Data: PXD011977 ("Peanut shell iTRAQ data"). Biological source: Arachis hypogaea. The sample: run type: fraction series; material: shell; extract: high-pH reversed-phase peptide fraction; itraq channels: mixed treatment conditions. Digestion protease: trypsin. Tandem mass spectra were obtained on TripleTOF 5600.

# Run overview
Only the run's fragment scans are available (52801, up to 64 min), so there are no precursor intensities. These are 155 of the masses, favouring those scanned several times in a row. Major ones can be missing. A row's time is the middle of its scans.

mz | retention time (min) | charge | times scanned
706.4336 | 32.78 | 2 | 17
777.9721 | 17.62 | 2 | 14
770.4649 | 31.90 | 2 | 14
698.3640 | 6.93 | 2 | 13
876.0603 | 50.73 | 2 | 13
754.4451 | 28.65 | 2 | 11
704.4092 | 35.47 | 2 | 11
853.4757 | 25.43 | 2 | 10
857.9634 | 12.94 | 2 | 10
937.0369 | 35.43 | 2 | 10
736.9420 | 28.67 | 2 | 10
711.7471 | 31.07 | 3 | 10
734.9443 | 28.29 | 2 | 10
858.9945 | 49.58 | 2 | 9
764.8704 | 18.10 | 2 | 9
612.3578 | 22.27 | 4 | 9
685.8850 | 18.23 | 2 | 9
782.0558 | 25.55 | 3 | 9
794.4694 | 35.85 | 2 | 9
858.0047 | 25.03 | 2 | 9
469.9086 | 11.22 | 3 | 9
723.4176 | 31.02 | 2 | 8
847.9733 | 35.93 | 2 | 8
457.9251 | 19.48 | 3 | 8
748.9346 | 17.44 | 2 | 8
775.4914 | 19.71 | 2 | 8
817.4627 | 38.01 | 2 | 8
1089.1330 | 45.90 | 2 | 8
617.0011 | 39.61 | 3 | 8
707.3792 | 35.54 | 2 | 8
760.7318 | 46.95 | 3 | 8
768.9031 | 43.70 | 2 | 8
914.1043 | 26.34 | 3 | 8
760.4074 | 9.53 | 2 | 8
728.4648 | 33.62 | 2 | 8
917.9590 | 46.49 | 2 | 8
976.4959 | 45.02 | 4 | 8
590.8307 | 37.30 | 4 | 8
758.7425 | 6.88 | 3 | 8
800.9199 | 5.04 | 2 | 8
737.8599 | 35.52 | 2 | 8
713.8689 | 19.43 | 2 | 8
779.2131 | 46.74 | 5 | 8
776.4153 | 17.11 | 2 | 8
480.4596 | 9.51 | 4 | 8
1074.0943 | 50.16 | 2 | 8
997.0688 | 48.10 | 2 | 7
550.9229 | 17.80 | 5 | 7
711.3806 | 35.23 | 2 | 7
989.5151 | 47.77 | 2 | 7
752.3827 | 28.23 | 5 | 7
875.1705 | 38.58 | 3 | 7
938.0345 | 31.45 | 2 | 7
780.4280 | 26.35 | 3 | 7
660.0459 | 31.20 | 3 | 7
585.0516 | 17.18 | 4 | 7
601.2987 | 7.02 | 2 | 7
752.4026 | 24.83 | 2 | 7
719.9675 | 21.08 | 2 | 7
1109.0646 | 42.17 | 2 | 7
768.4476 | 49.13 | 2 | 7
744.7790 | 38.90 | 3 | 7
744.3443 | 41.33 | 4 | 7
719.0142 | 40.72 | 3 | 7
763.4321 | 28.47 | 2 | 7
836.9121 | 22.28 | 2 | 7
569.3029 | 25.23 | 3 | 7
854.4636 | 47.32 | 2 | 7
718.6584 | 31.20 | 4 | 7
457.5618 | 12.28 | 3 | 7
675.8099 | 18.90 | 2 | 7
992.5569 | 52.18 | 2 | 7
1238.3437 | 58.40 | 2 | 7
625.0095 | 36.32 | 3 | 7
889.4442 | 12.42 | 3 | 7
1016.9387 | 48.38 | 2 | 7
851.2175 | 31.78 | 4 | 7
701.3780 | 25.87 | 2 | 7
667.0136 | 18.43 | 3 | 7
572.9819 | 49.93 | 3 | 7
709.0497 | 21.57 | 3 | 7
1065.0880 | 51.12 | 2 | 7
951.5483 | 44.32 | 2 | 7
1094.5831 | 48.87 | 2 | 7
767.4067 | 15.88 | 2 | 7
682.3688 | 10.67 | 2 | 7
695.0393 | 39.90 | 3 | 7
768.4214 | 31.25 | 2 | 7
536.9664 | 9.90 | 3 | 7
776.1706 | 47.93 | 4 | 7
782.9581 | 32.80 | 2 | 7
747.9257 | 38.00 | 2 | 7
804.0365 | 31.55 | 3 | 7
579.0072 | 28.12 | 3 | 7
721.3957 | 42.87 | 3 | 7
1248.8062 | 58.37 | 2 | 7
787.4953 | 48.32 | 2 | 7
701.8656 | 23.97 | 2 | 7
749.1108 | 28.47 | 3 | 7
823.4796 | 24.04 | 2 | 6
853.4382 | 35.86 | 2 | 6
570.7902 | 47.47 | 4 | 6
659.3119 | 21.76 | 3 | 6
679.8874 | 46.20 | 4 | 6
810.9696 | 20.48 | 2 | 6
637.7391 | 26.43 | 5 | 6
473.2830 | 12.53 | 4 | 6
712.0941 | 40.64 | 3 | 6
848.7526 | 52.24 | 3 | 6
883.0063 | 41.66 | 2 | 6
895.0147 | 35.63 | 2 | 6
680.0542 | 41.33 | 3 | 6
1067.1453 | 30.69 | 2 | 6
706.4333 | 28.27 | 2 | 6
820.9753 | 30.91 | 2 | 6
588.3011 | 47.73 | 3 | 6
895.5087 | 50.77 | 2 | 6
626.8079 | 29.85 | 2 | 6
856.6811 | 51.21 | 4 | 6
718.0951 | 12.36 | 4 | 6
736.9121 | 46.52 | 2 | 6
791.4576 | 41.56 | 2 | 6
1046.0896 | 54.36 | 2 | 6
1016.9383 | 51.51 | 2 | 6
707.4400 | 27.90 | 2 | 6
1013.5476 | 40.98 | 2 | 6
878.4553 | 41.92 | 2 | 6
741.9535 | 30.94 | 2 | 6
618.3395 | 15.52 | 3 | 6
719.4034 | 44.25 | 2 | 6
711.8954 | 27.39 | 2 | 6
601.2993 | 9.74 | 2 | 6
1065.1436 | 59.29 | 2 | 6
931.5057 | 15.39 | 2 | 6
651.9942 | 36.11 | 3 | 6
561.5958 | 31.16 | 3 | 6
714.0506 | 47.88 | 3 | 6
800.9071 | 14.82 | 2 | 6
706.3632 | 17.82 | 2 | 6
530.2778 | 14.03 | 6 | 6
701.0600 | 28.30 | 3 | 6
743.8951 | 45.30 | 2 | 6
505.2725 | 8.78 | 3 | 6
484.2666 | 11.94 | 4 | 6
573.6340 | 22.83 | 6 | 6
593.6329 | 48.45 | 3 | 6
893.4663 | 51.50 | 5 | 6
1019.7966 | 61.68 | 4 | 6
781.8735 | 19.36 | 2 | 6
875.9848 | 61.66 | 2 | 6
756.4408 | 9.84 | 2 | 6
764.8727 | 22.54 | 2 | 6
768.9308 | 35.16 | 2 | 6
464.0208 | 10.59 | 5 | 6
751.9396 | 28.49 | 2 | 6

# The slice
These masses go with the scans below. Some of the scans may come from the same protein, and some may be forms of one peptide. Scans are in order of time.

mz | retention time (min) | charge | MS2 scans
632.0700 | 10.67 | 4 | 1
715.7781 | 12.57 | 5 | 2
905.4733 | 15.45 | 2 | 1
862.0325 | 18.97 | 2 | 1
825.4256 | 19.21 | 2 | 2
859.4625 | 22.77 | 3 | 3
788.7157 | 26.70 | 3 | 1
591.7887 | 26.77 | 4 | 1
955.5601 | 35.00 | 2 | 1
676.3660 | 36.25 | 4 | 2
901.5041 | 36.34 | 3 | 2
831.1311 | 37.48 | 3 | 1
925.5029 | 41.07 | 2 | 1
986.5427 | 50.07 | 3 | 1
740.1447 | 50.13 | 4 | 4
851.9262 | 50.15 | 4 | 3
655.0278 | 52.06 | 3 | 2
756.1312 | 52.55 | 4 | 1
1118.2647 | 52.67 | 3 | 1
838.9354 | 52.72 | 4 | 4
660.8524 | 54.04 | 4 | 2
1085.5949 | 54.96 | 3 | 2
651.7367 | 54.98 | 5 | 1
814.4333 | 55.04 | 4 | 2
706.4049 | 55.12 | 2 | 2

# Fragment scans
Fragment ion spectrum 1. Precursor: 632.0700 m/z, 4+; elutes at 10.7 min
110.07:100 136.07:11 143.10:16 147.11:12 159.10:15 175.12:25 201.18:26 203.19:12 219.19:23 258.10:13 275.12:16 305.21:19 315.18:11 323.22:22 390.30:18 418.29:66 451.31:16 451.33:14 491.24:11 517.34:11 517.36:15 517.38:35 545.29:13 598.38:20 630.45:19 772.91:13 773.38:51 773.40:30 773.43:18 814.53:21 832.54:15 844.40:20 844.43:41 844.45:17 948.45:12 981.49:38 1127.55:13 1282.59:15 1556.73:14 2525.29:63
Candidate sequences:
1. (+304.21)-LVLTTHHHWDHAGGNEQIR: confident, 99%
Protein: hydroxyacylglutathione hydrolase (Ahy_A10g048859, A0A445B630)
Annotation: {"imm(H)": 110.07, "y1": 175.12, "int HH": 275.12, "cleaved tag": 305.21, "a1": 390.30, "b1": 418.29, "y9²⁺": 491.24, "b2": 517.36, "y4": 545.29, "b3": 630.45, "b10²⁺": 772.91, "y7": 773.38, "b5-H2O": 814.53, "b5": 832.54, "y8": 844.43, "y16²⁺": 948.45, "y9": 981.49, "y11": 1282.59, "y13": 1556.73, "prec": 2525.29}

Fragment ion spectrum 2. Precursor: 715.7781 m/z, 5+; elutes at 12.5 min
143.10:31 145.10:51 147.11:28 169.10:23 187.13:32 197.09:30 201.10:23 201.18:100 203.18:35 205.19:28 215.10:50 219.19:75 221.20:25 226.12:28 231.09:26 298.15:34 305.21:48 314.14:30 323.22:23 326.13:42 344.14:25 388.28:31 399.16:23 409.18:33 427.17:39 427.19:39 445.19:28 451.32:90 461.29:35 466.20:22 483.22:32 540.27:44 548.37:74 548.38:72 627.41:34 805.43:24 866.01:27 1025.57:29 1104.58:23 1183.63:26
Candidate sequences:
1. (+42.01)-ATETLEENK(+304.21)PQQEPPK(+304.21)PDADSAPK(+304.21): probable, 90%
Protein: DEK-C domain-containing protein (Ahy_B08g089021, A0A444XWG3)
Annotation: {"b2-H2O": 197.09, "b2": 215.10, "cleaved tag": 305.21, "b3-H2O": 326.13, "b3": 344.14, "b4": 445.19, "y1": 451.32, "int PQQE": 483.22, "b5-H2O": 540.27, "y2": 548.37, "int EENK(+304.21)": 805.43, "y11²⁺": 866.01, "y8": 1104.58}

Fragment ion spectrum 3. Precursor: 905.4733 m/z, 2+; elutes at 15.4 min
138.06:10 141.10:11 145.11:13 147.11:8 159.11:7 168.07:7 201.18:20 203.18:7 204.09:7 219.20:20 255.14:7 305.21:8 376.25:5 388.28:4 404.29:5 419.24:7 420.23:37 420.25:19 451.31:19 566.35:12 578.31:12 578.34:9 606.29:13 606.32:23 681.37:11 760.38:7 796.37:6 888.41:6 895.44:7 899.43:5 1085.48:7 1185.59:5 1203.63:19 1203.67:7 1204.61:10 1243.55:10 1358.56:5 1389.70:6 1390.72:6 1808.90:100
Candidate sequences:
1. (+304.21)-DWPGPGVDDDK(+304.21) as its M+1 isotope: confident, 99%
Protein: UTP-monosaccharide-1-phosphate uridylyltransferase (Ahy_A07g033815, A0A445CAJ0)
Annotation: {"cleaved tag": 305.21, "b1": 420.23, "y1": 451.31, "y2": 566.35, "a2": 578.31, "b2": 606.32, "y3": 681.37, "y9-H2O": 1185.59, "y9": 1203.63, "y10": 1389.70}

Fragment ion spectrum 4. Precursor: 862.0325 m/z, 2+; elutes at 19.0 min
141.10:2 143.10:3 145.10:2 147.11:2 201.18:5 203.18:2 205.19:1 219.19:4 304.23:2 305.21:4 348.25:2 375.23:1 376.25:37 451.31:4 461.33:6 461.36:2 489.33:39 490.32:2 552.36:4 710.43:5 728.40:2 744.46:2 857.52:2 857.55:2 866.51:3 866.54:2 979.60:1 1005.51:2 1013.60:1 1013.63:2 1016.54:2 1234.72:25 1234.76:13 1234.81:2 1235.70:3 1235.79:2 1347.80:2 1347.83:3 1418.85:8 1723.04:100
Candidate sequences:
1. (+304.21)-AIPSALGVSATK(+304.21): confident, 99%
Protein: UTP-monosaccharide-1-phosphate uridylyltransferase (Ahy_A07g033815, A0A445CAJ0)
Annotation: {"cleaved tag": 305.21, "a1": 348.25, "b1": 376.25, "y1": 451.31, "a2": 461.33, "b2": 489.33, "y2": 552.36, "y4": 710.43, "b5": 744.46, "b6": 857.55, "y6": 866.51, "y7": 979.60, "b8": 1013.63, "y10": 1234.72, "y11": 1347.80, "prec": 1723.04}

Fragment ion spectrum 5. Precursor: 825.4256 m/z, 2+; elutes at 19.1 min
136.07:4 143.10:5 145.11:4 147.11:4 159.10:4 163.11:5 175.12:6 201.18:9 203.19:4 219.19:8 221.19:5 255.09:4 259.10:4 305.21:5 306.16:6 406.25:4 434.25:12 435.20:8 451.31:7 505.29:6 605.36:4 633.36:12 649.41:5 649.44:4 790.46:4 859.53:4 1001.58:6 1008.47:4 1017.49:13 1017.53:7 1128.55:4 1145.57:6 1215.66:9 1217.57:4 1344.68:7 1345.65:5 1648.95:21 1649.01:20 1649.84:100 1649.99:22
Candidate sequences:
1. (+304.21)-EAQPSAIVDEMR: confident, 99%
Protein: Eukaryotic translation initiation factor 6 (EIF6, A0A445D592)
Annotation: {"y1": 175.12, "cleaved tag": 305.21, "y2": 306.16, "a1": 406.25, "b1": 434.25, "y3": 435.20, "b2": 505.29, "a3": 605.36, "b3": 633.36, "y9": 1017.49, "y10-NH3": 1128.55, "y10": 1145.57, "b9": 1215.66, "b10": 1344.68, "prec": 1649.84}

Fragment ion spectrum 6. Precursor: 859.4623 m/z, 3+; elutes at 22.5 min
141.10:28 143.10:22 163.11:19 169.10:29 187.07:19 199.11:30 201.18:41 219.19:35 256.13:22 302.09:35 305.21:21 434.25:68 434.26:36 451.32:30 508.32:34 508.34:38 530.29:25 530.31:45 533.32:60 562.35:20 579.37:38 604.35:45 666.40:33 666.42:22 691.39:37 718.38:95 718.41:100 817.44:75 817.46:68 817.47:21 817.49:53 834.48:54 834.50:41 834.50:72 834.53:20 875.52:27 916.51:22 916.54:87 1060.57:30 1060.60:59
Candidate sequences:
1. (+304.21)-EVANVVIDADADPEPASAGK(+304.21): confident, 99%
Protein: TF-B3 domain-containing protein (Ahy_B06g086045, A0A444YWJ8)
Annotation: {"int PAS": 256.13, "cleaved tag": 305.21, "b1": 434.25, "y1": 451.32, "y2": 508.34, "b2": 533.32, "y3-NH3": 562.35, "y3": 579.37, "b3": 604.35, "y4": 666.42, "b4": 718.41, "b5": 817.47, "y6": 834.50, "b6": 916.54, "y8": 1060.60}

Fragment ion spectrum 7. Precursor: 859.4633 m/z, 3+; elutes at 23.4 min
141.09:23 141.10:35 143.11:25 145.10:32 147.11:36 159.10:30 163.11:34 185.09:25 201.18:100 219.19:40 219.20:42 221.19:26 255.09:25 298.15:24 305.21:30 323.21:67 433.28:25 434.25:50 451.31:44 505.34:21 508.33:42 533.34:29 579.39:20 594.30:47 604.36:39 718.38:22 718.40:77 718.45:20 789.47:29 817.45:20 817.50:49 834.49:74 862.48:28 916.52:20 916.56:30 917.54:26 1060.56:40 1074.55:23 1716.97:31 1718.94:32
Same precursor as scan 6. Shared peaks include that scan's b1, b3, b4, b6, y2 and y6.
Candidate sequences:
1. (+304.21)-EVANVVIDADADPEPASAGK(+304.21): probable, 90%
Protein: TF-B3 domain-containing protein (Ahy_B06g086045, A0A444YWJ8)
Annotation: {"b1": 434.25, "y1": 451.31, "a2": 505.34, "y2": 508.33, "b3": 604.36, "b4": 718.40, "a5": 789.47, "b5": 817.45, "y6": 834.49, "b6": 916.52}

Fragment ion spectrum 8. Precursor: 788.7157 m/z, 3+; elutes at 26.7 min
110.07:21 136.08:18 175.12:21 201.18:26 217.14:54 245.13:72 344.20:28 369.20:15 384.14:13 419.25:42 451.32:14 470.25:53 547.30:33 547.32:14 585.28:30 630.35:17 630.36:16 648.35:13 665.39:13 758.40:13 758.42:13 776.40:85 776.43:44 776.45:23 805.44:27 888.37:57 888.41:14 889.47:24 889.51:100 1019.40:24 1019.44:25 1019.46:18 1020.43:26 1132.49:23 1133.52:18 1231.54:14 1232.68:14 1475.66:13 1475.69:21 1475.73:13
Candidate sequences:
1. (+304.21)-NQTQIPFVIMTSDDTHGR: confident, 99%
Protein: UTP-monosaccharide-1-phosphate uridylyltransferase (Ahy_A07g033815, A0A445CAJ0)
Annotation: {"imm(H)": 110.07, "y1": 175.12, "int PF": 245.13, "int PFV": 344.20, "y3": 369.20, "b1": 419.25, "y4": 470.25, "b2": 547.32, "y5": 585.28, "b3-H2O": 630.35, "b3": 648.35, "b4-H2O": 758.40, "b4": 776.43, "y8": 888.37, "b5": 889.51, "y9": 1019.40, "y10": 1132.49, "b8": 1232.68, "y13": 1475.69}

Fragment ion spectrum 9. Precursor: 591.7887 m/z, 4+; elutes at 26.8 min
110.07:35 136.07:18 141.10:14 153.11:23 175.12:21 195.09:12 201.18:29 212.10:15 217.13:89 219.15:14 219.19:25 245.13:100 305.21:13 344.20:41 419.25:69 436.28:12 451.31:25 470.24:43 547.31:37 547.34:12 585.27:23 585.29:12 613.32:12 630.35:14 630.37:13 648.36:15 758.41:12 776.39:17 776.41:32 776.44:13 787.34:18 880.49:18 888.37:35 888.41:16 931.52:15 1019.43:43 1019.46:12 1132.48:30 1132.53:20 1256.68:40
The same neutral mass as scan 8, in a different charge state and at about the same time. Recurring here: scan 8's b1, b3, y1, y4, y5 and y8.
Candidate sequences:
1. (+304.21)-NQTQIPFVIMTSDDTHGR: confident, 99%
Protein: UTP-monosaccharide-1-phosphate uridylyltransferase (Ahy_A07g033815, A0A445CAJ0)
Annotation: {"imm(H)": 110.07, "y1": 175.12, "cleaved tag": 305.21, "int VIM": 344.20, "b1": 419.25, "y4": 470.24, "b2": 547.31, "y5": 585.27, "b3-H2O": 630.35, "b3": 648.36, "b4-H2O": 758.41, "b4": 776.41, "y7": 787.34, "y8": 888.37, "y9": 1019.43, "y10": 1132.53}

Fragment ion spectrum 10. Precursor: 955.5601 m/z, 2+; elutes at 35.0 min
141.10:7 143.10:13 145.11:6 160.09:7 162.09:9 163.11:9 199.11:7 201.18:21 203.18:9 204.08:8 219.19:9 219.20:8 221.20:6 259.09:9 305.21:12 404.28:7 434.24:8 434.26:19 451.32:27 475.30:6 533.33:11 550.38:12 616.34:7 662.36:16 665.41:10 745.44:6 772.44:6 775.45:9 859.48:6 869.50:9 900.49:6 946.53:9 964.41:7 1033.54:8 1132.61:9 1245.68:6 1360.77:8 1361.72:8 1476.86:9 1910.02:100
Candidate sequences:
1. (+304.21)-EVEIEEVIDVK(+304.21): confident, 99%
Protein: Eukaryotic translation initiation factor 3 subunit B (Ahy_B10g104643, A0A444X619)
Annotation: {"cleaved tag": 305.21, "b1": 434.26, "y1": 451.32, "b2": 533.33, "b3": 662.36, "y3": 665.41, "b4": 775.45, "prec-H2O²⁺": 946.53, "b6": 1033.54, "b7": 1132.61, "b8": 1245.68, "y9-NH3": 1360.77, "y10": 1476.86}

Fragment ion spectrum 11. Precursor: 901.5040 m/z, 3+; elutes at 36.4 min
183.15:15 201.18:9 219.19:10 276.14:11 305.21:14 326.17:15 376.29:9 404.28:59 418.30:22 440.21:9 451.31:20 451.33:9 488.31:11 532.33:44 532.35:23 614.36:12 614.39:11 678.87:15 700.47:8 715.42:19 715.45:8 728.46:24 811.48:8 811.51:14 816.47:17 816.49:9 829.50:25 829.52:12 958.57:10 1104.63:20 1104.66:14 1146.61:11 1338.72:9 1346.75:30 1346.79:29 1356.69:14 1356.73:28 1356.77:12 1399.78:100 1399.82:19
Candidate sequences:
1. (+304.21)-INPVTFQLEPIDNTTTYK(+304.21): confident, 99%
Protein: Patatin (Ahy_Scaffold1g107416, A0A444WVN5)
Annotation: {"cleaved tag": 305.21, "b1": 418.30, "int PIDN": 440.21, "y1": 451.31, "b2": 532.33, "y2": 614.39, "y9²⁺": 678.87, "a4": 700.47, "y3": 715.42, "b4": 728.46, "b5-H2O": 811.51, "y4": 816.47, "b5": 829.50, "b6-H2O": 958.57, "b7": 1104.63, "y7": 1146.61, "y9-H2O": 1338.72, "b9": 1346.75, "y9": 1356.73}

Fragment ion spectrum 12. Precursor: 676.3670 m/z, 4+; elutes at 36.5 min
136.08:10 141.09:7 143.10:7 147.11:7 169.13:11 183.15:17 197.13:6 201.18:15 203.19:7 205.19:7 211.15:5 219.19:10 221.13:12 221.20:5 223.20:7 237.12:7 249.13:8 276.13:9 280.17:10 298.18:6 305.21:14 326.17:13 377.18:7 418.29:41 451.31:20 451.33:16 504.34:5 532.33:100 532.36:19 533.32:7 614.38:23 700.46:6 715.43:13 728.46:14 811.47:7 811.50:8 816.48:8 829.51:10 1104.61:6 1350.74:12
The same neutral mass as scan 11, at another charge and at about the same time. Recurring here: scan 11's b1, b2, b4, b5, y1, y2, y3 and y4.
Candidate sequences:
1. (+304.21)-INPVTFQLEPIDNTTTYK(+304.21): probable, 90%
Protein: Patatin (Ahy_Scaffold1g107416, A0A444WVN5)
Annotation: {"int PI": 211.15, "int FQ": 276.13, "int PVT": 298.18, "cleaved tag": 305.21, "b1": 418.29, "y1": 451.31, "a2": 504.34, "b2": 532.33, "y2": 614.38, "y3": 715.43, "b4": 728.46, "b5-H2O": 811.50, "y4": 816.48, "b5": 829.51}

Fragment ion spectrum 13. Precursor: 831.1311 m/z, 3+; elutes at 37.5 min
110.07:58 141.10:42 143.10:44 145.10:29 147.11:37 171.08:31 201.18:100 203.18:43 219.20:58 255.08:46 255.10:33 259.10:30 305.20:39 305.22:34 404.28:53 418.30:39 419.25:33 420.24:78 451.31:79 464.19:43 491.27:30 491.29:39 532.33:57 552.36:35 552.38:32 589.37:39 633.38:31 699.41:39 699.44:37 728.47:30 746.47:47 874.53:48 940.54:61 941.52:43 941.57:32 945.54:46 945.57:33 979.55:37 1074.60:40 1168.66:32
Candidate sequences:
1. (+304.21)-VQTLQAETTSLSTQFTK(+304.21): confident, 99%
Protein: BZIP domain-containing protein (Ahy_B06g079848, A0A444YGG0)
Annotation: {"b1": 404.28, "y1": 451.31, "b2": 532.33, "y2": 552.36, "b3": 633.38, "y3": 699.44, "b4-H2O": 728.47, "b4": 746.47, "b5": 874.53, "b6": 945.57, "b7": 1074.60}

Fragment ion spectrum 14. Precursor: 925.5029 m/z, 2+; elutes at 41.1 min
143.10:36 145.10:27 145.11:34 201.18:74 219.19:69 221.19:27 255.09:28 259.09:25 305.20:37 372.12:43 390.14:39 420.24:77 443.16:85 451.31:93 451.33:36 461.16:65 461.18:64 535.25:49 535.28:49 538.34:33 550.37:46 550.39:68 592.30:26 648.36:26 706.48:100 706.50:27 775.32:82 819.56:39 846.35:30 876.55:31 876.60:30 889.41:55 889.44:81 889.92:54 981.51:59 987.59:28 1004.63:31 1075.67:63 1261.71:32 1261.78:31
Candidate sequences:
1. (+42.01)-MDTAQWAQGIGVVK(+304.21): confident, 99%
Protein: Dof zinc finger protein (Ahy_A08g037976, A0A445BS98)
Annotation: {"b3-H2O": 372.12, "b3": 390.14, "b4-H2O": 443.16, "y1": 451.31, "b4": 461.18, "y8²⁺": 538.34, "y2": 550.39, "y4": 706.48, "b6": 775.32, "y5": 819.56, "b7": 846.35, "y6": 876.60, "y7": 1004.63, "y8": 1075.67, "y9": 1261.78}

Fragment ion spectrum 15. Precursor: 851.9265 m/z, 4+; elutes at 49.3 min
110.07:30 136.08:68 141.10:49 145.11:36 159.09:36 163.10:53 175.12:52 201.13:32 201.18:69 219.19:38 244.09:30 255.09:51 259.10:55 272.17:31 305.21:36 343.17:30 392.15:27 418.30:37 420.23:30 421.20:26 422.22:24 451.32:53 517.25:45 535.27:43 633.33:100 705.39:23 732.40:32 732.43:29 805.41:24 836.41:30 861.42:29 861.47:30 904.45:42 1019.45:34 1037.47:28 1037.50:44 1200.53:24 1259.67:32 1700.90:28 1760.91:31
Candidate sequences:
1. (+304.21)-N(+0.98)DLGMSNYPMVPGHEVVGEVLEVGSNVTR: probable, 90%
Protein: Putative cinnamyl alcohol dehydrogenase (Ahy_B09g099967, A0A444XVB0)
Annotation: {"imm(H)": 110.07, "imm(Y)": 136.08, "y1": 175.12, "int GSN": 259.10, "b1": 420.23, "y8-H2O²⁺": 422.22, "b2-H2O": 517.25, "b2": 535.27, "y6": 633.33, "b4": 705.39, "y7": 732.40, "b5": 836.41, "b7": 1037.50, "b8": 1200.53, "y12": 1259.67}

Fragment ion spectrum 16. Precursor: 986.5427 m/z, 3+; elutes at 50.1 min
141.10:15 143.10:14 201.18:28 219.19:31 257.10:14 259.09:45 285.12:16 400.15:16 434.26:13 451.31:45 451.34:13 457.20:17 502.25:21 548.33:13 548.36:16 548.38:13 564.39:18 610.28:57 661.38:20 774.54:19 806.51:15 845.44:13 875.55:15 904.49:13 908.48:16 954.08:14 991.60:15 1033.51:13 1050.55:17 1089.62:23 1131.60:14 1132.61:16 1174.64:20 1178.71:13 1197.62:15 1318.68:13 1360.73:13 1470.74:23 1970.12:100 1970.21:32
Candidate sequences:
1. (+304.21)-EVEIEEVIDVK(+304.21)EEVVPLDHE: probable, 90%
Protein: Eukaryotic translation initiation factor 3 subunit B (Ahy_B10g104643, A0A444X619)
Annotation: {"y2": 285.12, "y3": 400.15, "b1": 434.26, "y5": 610.28, "b5": 904.49, "b7": 1132.61, "b15²⁺": 1174.64, "b9": 1360.73}
Likely co-fragmented peptide: (+304.21)-M(+15.99)ELVDAAFPLLK(+304.21), charge 2, m/z 986.08; its peaks: b5 908.48, b7 1050.55, y8 1178.71, b8 1197.62

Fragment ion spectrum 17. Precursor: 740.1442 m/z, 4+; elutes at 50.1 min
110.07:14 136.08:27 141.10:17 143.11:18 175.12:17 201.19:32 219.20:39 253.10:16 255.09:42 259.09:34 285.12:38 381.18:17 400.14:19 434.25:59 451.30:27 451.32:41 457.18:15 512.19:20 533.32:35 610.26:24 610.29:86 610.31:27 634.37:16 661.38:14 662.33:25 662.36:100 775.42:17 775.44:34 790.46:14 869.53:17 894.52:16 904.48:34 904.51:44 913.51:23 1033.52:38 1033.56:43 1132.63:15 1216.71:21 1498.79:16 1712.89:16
Same neutral mass as scan 16, in a different charge state and at about the same time. The peaks in common include scan 16's b1, b5, y2 and y5.
Candidate sequences:
1. (+304.21)-EVEIEEVIDVK(+304.21)EEVVPLDHE: confident, 99%
Protein: Eukaryotic translation initiation factor 3 subunit B (Ahy_B10g104643, A0A444X619)
Annotation: {"imm(H)": 110.07, "int EE": 259.09, "y2": 285.12, "y3": 400.14, "b1": 434.25, "b2": 533.32, "y5": 610.29, "a3": 634.37, "b3": 662.36, "b4": 775.44, "int VK(+304.21)EE": 790.46, "y13-H2O²⁺": 904.48, "b5": 904.51, "y13²⁺": 913.51, "b6": 1033.52, "y10": 1498.79, "y12": 1712.89}

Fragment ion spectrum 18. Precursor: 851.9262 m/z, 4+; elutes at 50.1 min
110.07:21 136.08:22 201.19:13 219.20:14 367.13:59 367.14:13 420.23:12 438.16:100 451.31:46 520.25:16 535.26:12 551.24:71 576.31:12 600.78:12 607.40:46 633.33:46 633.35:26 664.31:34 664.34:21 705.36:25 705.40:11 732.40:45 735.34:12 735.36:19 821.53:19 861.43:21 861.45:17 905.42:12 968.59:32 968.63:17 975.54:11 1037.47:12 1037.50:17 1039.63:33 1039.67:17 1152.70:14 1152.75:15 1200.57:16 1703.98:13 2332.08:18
The same precursor as scan 15. Recurring here: scan 15's b1, b2, b7, y6 and y7.
Candidate sequences:
1. (+304.21)-N(+0.98)DLGMSNYPMVPGHEVVGEVLEVGSNVTR: probable, 90%
Protein: Putative cinnamyl alcohol dehydrogenase (Ahy_B09g099967, A0A444XVB0)
Annotation: {"imm(H)": 110.07, "imm(Y)": 136.08, "b1": 420.23, "int PGHEV": 520.25, "b2": 535.26, "y5": 576.31, "y6": 633.33, "b4": 705.36, "y7": 732.40, "y8": 861.45, "b6-H2O": 905.42, "b7": 1037.50, "b8": 1200.57, "b19": 2332.08}

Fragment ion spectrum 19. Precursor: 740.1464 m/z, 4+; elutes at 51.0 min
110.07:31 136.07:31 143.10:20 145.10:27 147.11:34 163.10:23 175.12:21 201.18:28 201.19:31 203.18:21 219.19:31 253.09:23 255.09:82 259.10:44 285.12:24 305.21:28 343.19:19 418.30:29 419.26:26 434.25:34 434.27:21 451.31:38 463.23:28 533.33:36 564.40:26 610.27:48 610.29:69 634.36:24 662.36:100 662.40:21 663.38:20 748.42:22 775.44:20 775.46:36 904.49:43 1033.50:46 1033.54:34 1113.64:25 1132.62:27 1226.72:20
Same precursor as scan 17. Recurring here: that scan's b1, b2, b3, b5, b6, y2 and y5.
Candidate sequences:
1. (+304.21)-EVEIEEVIDVK(+304.21)EEVVPLDHE: probable, 90%
Protein: Eukaryotic translation initiation factor 3 subunit B (Ahy_B10g104643, A0A444X619)
Annotation: {"imm(H)": 110.07, "y2": 285.12, "cleaved tag": 305.21, "b1": 434.25, "int PLDH": 463.23, "b2": 533.33, "y5": 610.29, "a3": 634.36, "b3": 662.36, "b4": 775.46, "b5": 904.49, "b6": 1033.54, "b7": 1132.62}

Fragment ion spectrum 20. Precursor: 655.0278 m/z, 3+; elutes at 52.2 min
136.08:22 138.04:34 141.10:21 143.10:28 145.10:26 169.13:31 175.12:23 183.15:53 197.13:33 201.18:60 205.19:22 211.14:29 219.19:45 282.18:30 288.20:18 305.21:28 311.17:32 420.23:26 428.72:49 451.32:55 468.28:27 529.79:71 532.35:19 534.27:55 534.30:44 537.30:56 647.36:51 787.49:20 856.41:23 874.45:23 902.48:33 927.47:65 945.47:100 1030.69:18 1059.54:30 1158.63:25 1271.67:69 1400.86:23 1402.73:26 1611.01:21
Candidate sequences:
1. (+304.21)-DNLLSTLDGVEILTR: probable, 90%
Protein: Ig-like domain-containing protein (Ahy_A03g012942, A0A445DUH8)
Annotation: {"y1": 175.12, "cleaved tag": 305.21, "b1": 420.23, "b2": 534.27, "b3": 647.36, "y8": 902.48, "b8-H2O": 1158.63}

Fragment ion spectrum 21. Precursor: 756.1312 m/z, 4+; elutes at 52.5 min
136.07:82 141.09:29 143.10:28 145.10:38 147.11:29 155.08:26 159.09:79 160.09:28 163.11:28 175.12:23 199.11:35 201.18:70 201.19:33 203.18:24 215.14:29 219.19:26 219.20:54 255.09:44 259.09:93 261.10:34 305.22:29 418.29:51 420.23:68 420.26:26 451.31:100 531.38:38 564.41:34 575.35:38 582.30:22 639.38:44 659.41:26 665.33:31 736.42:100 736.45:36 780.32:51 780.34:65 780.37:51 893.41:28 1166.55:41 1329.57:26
Candidate sequences:
1. (+304.21)-DMNDITN(+0.98)GYLETTINWVPGMK(+304.21): probable, 85%
Protein: Glycosyltransferase (Ahy_A06g030587, A0A445CWT8)
Annotation: {"imm(Y)": 136.07, "imm(W)": 159.09, "b1": 420.23, "y1": 451.31, "y3": 639.38, "b3": 665.33, "y4": 736.42, "b4": 780.34, "b5": 893.41, "b8": 1166.55, "b9": 1329.57}

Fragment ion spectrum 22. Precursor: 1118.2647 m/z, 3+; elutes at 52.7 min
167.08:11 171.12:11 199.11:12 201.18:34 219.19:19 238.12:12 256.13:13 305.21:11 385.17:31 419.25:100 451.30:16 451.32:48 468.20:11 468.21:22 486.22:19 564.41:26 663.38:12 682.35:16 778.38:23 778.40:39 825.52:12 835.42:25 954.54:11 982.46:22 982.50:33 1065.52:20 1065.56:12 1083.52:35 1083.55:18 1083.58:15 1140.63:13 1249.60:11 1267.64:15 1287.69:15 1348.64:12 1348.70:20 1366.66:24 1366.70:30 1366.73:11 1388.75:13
Candidate sequences:
1. (+304.21)-NPFDGFTPSVPTGETLTFADENFIK(+304.21): confident, 99%
Protein: UTP-monosaccharide-1-phosphate uridylyltransferase (Ahy_A07g033815, A0A445CAJ0)
Annotation: {"int TP": 199.11, "int PTG-H2O": 238.12, "int PTG": 256.13, "int PTGE": 385.17, "b1": 419.25, "y1": 451.32, "int PTGET": 486.22, "y2": 564.41, "b3": 663.38, "b4": 778.40, "y4": 825.52, "b5": 835.42, "y5": 954.54, "b6": 982.50, "b7-H2O": 1065.52, "b7": 1083.55, "y7": 1140.63, "b9-H2O": 1249.60, "b9": 1267.64, "y8": 1287.69, "b10-H2O": 1348.70, "b10": 1366.70, "y9": 1388.75}

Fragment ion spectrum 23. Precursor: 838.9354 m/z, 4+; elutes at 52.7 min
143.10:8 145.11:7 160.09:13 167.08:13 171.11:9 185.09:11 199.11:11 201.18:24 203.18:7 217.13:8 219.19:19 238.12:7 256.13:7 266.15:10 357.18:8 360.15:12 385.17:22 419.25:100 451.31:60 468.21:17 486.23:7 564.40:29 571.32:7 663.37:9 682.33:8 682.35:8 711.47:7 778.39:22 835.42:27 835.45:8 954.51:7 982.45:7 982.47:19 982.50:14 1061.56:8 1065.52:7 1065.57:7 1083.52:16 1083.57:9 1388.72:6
The same neutral mass as scan 22, in a different charge state and at about the same time. The peaks in common include scan 22's b1, b3, b4, b5, b6, y1, y2 and y9.
Candidate sequences:
1. (+304.21)-NPFDGFTPSVPTGETLTFADENFIK(+304.21): probable, 90%
Protein: UTP-monosaccharide-1-phosphate uridylyltransferase (Ahy_A07g033815, A0A445CAJ0)
Annotation: {"int PS-H2O": 167.08, "int PS": 185.09, "int PFD": 360.15, "int PTGE": 385.17, "b1": 419.25, "y1": 451.31, "y2": 564.40, "b3": 663.37, "y3": 711.47, "b4": 778.39, "b5": 835.42, "b6": 982.50, "b7-H2O": 1065.52, "b7": 1083.52, "y9": 1388.72}

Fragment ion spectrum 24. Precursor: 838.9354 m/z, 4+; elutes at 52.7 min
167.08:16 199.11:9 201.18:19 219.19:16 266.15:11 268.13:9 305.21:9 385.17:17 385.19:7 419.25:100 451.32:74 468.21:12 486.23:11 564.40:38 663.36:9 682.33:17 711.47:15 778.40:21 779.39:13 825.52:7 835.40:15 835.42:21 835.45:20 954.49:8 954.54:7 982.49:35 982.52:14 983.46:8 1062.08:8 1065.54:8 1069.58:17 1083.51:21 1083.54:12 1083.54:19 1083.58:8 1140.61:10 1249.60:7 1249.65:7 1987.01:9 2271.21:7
The same precursor as scan 23 and at about the same time. The peaks in common include that scan's b3, b4, b5, b6, b7, y1, y2 and y3.
Candidate sequences:
1. (+304.21)-NPFDGFTPSVPTGETLTFADENFIK(+304.21): confident, 99%
Protein: UTP-monosaccharide-1-phosphate uridylyltransferase (Ahy_A07g033815, A0A445CAJ0)
Annotation: {"cleaved tag": 305.21, "int PTGE": 385.17, "b1": 419.25, "y1": 451.32, "y2": 564.40, "b3": 663.36, "y3": 711.47, "b4": 778.40, "y4": 825.52, "b5": 835.42, "a6": 954.49, "y5": 954.54, "b6": 982.49, "b7-H2O": 1065.54, "y6": 1069.58, "b7": 1083.54, "y7": 1140.61, "b9-H2O": 1249.60, "y15": 1987.01}

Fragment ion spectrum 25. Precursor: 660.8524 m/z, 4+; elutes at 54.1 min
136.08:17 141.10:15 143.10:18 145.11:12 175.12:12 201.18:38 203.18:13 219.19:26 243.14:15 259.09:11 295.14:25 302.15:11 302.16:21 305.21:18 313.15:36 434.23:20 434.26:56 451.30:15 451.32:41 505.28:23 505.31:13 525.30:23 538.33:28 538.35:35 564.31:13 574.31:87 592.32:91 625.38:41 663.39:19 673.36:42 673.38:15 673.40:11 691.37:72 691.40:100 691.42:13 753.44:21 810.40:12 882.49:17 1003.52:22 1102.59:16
Candidate sequences:
1. (+304.21)-EASVPSQVLMGILEEGASSK(+304.21): confident, 99%
Protein: non-specific serine/threonine protein kinase (Ahy_A08g039125, A0A445BVR8)
Annotation: {"int PSQ-H2O": 295.14, "cleaved tag": 305.21, "int PSQ": 313.15, "b1": 434.26, "y1": 451.32, "b2": 505.28, "y2": 538.35, "b3-H2O": 574.31, "b3": 592.32, "y3": 625.38, "b4-H2O": 673.38, "b4": 691.40, "y5": 753.44, "y6": 882.49, "b7": 1003.52, "b8": 1102.59}

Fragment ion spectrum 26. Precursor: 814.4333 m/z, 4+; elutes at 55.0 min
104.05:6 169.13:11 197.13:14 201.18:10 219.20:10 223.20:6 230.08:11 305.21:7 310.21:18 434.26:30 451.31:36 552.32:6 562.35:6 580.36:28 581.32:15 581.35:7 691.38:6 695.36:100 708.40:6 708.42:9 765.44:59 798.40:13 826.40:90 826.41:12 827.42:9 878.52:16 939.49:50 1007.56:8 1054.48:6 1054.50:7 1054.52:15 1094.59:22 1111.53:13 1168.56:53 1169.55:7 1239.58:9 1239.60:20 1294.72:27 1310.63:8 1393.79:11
Candidate sequences:
1. (+304.21)-EFNMIDGGAAAGNPVLVSLSELGQEK(+304.21): confident, 99%
Protein: Patatin (Ahy_Scaffold1g107416, A0A444WVN5)
Annotation: {"imm(M)": 104.05, "int PV-CO": 169.13, "int PV": 197.13, "cleaved tag": 305.21, "int PVL": 310.21, "b1": 434.26, "y1": 451.31, "y2-H2O": 562.35, "y2": 580.36, "b2": 581.32, "y3-NH3": 691.38, "b3": 695.36, "y3": 708.42, "y4": 765.44, "a4": 798.40, "b4": 826.41, "y5": 878.52, "b5": 939.49, "y6": 1007.56, "b6": 1054.52, "y7": 1094.59, "b7": 1111.53, "b8": 1168.56, "b9": 1239.60, "y9": 1294.72, "b10": 1310.63, "y10": 1393.79}

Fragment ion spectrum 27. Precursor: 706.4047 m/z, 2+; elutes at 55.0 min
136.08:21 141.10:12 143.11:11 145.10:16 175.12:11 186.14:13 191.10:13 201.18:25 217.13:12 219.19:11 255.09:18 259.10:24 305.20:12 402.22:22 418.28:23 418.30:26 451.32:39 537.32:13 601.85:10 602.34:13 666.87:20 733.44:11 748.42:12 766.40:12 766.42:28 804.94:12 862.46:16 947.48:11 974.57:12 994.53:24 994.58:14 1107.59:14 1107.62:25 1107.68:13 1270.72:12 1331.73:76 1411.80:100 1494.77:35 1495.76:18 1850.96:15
Candidate sequences:
1. (+304.21)-IIDSLFPFR: probable, 95%
Protein: Protein YIP (Ahy_A06g027407, A0A445CNK6)
Annotation: {"y1": 175.12, "y3-NH3": 402.22, "b1": 418.30, "b4": 733.44, "y6-H2O": 748.42, "y6": 766.42, "y8": 994.53}

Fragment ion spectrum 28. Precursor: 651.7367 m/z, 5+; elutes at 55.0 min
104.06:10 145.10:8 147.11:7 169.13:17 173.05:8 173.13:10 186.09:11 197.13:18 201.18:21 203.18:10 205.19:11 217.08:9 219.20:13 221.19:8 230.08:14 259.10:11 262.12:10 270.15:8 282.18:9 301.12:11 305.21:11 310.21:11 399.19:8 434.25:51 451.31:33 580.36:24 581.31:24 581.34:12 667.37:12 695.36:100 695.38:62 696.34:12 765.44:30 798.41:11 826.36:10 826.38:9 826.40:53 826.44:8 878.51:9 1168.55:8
Same neutral mass as scan 26, at another charge and at about the same time. The peaks in common include that scan's b2, b3, b4, b8, y1, y2, y4 and y5.
Candidate sequences:
1. (+304.21)-EFNMIDGGAAAGNPVLVSLSELGQEK(+304.21): probable, 90%
Protein: Patatin (Ahy_Scaffold1g107416, A0A444WVN5)
Annotation: {"imm(M)": 104.06, "int PV-CO": 169.13, "int DG": 173.05, "int PV": 197.13, "int SE": 217.08, "cleaved tag": 305.21, "int PVL": 310.21, "b1": 434.25, "y1": 451.31, "y2": 580.36, "b2": 581.31, "a3": 667.37, "b3": 695.36, "y4": 765.44, "b4": 826.40, "y5": 878.51, "b8": 1168.55}

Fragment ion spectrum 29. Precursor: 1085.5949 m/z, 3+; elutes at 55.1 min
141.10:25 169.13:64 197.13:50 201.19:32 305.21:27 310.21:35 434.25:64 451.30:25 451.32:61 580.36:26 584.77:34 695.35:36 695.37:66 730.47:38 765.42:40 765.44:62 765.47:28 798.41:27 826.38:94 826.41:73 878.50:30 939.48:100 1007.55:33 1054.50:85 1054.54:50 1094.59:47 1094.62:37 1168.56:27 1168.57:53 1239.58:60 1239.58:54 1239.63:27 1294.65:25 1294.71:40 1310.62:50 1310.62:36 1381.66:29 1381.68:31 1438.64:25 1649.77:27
Same neutral mass as scan 26, in a different charge state and at about the same time. The peaks in common include scan 26's b9, b10, y1, y2, y4, y6, y7 and y9.
Candidate sequences:
1. (+304.21)-EFNMIDGGAAAGNPVLVSLSELGQEK(+304.21): confident, 99%
Protein: Patatin (Ahy_Scaffold1g107416, A0A444WVN5)
Annotation: {"int PVL": 310.21, "b1": 434.25, "y1": 451.32, "y2": 580.36, "b3": 695.37, "y4": 765.44, "a4": 798.41, "b4": 826.41, "b5": 939.48, "y6": 1007.55, "b6": 1054.54, "y7": 1094.59, "b8": 1168.56, "b9": 1239.58, "y9": 1294.71, "b10": 1310.62, "b11": 1381.68, "b14": 1649.77}

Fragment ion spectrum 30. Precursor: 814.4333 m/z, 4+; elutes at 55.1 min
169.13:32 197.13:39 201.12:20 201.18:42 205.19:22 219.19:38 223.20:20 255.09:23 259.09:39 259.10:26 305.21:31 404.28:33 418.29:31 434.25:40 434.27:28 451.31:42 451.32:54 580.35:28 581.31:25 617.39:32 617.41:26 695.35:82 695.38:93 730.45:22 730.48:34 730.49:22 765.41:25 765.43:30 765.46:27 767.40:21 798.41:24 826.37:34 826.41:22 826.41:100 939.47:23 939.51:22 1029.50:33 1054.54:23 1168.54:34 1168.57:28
Same precursor as scan 26 and at about the same time. The peaks in common include that scan's b3, b4, b6, b8, y1 and y4.
Candidate sequences:
1. (+304.21)-EFNMIDGGAAAGNPVLVSLSELGQEK(+304.21): possible, 60%
Protein: Patatin (Ahy_Scaffold1g107416, A0A444WVN5), if the peptide is right
Annotation: {"b1": 434.27, "y1": 451.32, "b3": 695.38, "y4": 765.43, "b4": 826.41, "b5": 939.51, "b6": 1054.54, "b8": 1168.57}

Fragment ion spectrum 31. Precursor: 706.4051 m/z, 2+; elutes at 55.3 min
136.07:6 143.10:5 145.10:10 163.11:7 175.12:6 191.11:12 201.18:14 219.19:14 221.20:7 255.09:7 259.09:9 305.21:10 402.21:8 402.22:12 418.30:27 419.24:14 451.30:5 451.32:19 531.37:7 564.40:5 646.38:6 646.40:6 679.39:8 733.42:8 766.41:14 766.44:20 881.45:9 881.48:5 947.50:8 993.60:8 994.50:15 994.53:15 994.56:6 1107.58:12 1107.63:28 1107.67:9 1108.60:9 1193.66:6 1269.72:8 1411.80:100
The same precursor as scan 27 and at about the same time. The peaks in common include that scan's b1, y6 and y8.
Candidate sequences:
1. (+304.21)-IIDSLFPFR: confident, 99%
Protein: Protein YIP (Ahy_A06g027407, A0A445CNK6)
Annotation: {"y3-NH3": 402.21, "b1": 418.30, "y3": 419.24, "b2": 531.37, "b3": 646.40, "y5": 679.39, "y6": 766.41, "y7": 881.45, "b6": 993.60, "y8": 994.53}

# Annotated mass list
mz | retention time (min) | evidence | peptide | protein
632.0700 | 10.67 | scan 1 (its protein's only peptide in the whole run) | (+304.21)-LVLTTHHHWDHAGGNEQIR | hydroxyacylglutathione hydrolase (A0A445B630) (rests on one peptide)
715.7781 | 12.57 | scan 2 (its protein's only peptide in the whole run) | (+42.01)-ATETLEENK(+304.21)PQQEPPK(+304.21)PDADSAPK(+304.21) | DEK-C domain-containing protein (A0A444XWG3) (rests on one peptide)
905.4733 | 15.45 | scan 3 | (+304.21)-DWPGPGVDDDK(+304.21) as its M+1 isotope | UTP-monosaccharide-1-phosphate uridylyltransferase (A0A445CAJ0)
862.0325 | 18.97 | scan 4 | (+304.21)-AIPSALGVSATK(+304.21) | UTP-monosaccharide-1-phosphate uridylyltransferase (A0A445CAJ0)
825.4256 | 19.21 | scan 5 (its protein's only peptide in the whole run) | (+304.21)-EAQPSAIVDEMR | EIF6 (rests on one peptide)
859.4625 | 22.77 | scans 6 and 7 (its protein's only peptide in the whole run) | (+304.21)-EVANVVIDADADPEPASAGK(+304.21) | TF-B3 domain-containing protein (A0A444YWJ8) (rests on one peptide)
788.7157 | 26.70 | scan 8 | (+304.21)-NQTQIPFVIMTSDDTHGR | UTP-monosaccharide-1-phosphate uridylyltransferase (A0A445CAJ0)
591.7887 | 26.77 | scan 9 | (+304.21)-NQTQIPFVIMTSDDTHGR | UTP-monosaccharide-1-phosphate uridylyltransferase (A0A445CAJ0)
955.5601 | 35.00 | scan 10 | (+304.21)-EVEIEEVIDVK(+304.21) | Eukaryotic translation initiation factor 3 subunit B (A0A444X619)
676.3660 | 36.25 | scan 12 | (+304.21)-INPVTFQLEPIDNTTTYK(+304.21) | Patatin (A0A444WVN5)
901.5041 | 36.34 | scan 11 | (+304.21)-INPVTFQLEPIDNTTTYK(+304.21) | Patatin (A0A444WVN5)
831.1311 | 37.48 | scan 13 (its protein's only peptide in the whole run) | (+304.21)-VQTLQAETTSLSTQFTK(+304.21) | BZIP domain-containing protein (A0A444YGG0) (rests on one peptide)
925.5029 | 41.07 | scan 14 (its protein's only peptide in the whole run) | (+42.01)-MDTAQWAQGIGVVK(+304.21) | Dof zinc finger protein (A0A445BS98) (rests on one peptide)
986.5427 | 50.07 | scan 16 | (+304.21)-EVEIEEVIDVK(+304.21)EEVVPLDHE | Eukaryotic translation initiation factor 3 subunit B (A0A444X619)
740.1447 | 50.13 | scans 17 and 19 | (+304.21)-EVEIEEVIDVK(+304.21)EEVVPLDHE | Eukaryotic translation initiation factor 3 subunit B (A0A444X619)
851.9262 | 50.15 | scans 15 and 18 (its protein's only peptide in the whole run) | (+304.21)-N(+0.98)DLGMSNYPMVPGHEVVGEVLEVGSNVTR | Putative cinnamyl alcohol dehydrogenase (A0A444XVB0) (rests on one peptide)
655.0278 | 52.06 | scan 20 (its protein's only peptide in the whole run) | (+304.21)-DNLLSTLDGVEILTR | Ig-like domain-containing protein (A0A445DUH8) (rests on one peptide)
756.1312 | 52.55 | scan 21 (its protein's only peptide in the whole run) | (+304.21)-DMNDITN(+0.98)GYLETTINWVPGMK(+304.21) | Glycosyltransferase (A0A445CWT8) (rests on one peptide)
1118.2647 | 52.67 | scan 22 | (+304.21)-NPFDGFTPSVPTGETLTFADENFIK(+304.21) | UTP-monosaccharide-1-phosphate uridylyltransferase (A0A445CAJ0)
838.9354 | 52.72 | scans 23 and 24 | (+304.21)-NPFDGFTPSVPTGETLTFADENFIK(+304.21) | UTP-monosaccharide-1-phosphate uridylyltransferase (A0A445CAJ0)
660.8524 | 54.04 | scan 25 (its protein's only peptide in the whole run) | (+304.21)-EASVPSQVLMGILEEGASSK(+304.21) | non-specific serine/threonine protein kinase (A0A445BVR8) (rests on one peptide)
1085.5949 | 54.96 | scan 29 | (+304.21)-EFNMIDGGAAAGNPVLVSLSELGQEK(+304.21) | Patatin (A0A444WVN5)
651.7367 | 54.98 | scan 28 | (+304.21)-EFNMIDGGAAAGNPVLVSLSELGQEK(+304.21) | Patatin (A0A444WVN5)
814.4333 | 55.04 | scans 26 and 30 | (+304.21)-EFNMIDGGAAAGNPVLVSLSELGQEK(+304.21) | Patatin (A0A444WVN5)
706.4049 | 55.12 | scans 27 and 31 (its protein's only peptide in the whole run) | (+304.21)-IIDSLFPFR | Protein YIP (A0A445CNK6) (rests on one peptide)

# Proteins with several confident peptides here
- Scans 3, 4, 8, 9, 22, 23 and 24: 4 peptides of UTP-monosaccharide-1-phosphate uridylyltransferase (Ahy_A07g033815, A0A445CAJ0). These scans cover residues 34-44, 82-106, 170-187 and 277-288 of its 600 residues.
- Scans 10, 16, 17 and 19: 2 peptides of Eukaryotic translation initiation factor 3 subunit B (Ahy_B10g104643, A0A444X619). These scans cover residues 698-717 of its 717 residues.
- Scans 11, 12, 26, 28 and 29: 2 peptides of Patatin (Ahy_Scaffold1g107416, A0A444WVN5). These scans cover residues 203-228 and 363-380 of its 406 residues. Scan 30 may belong here too.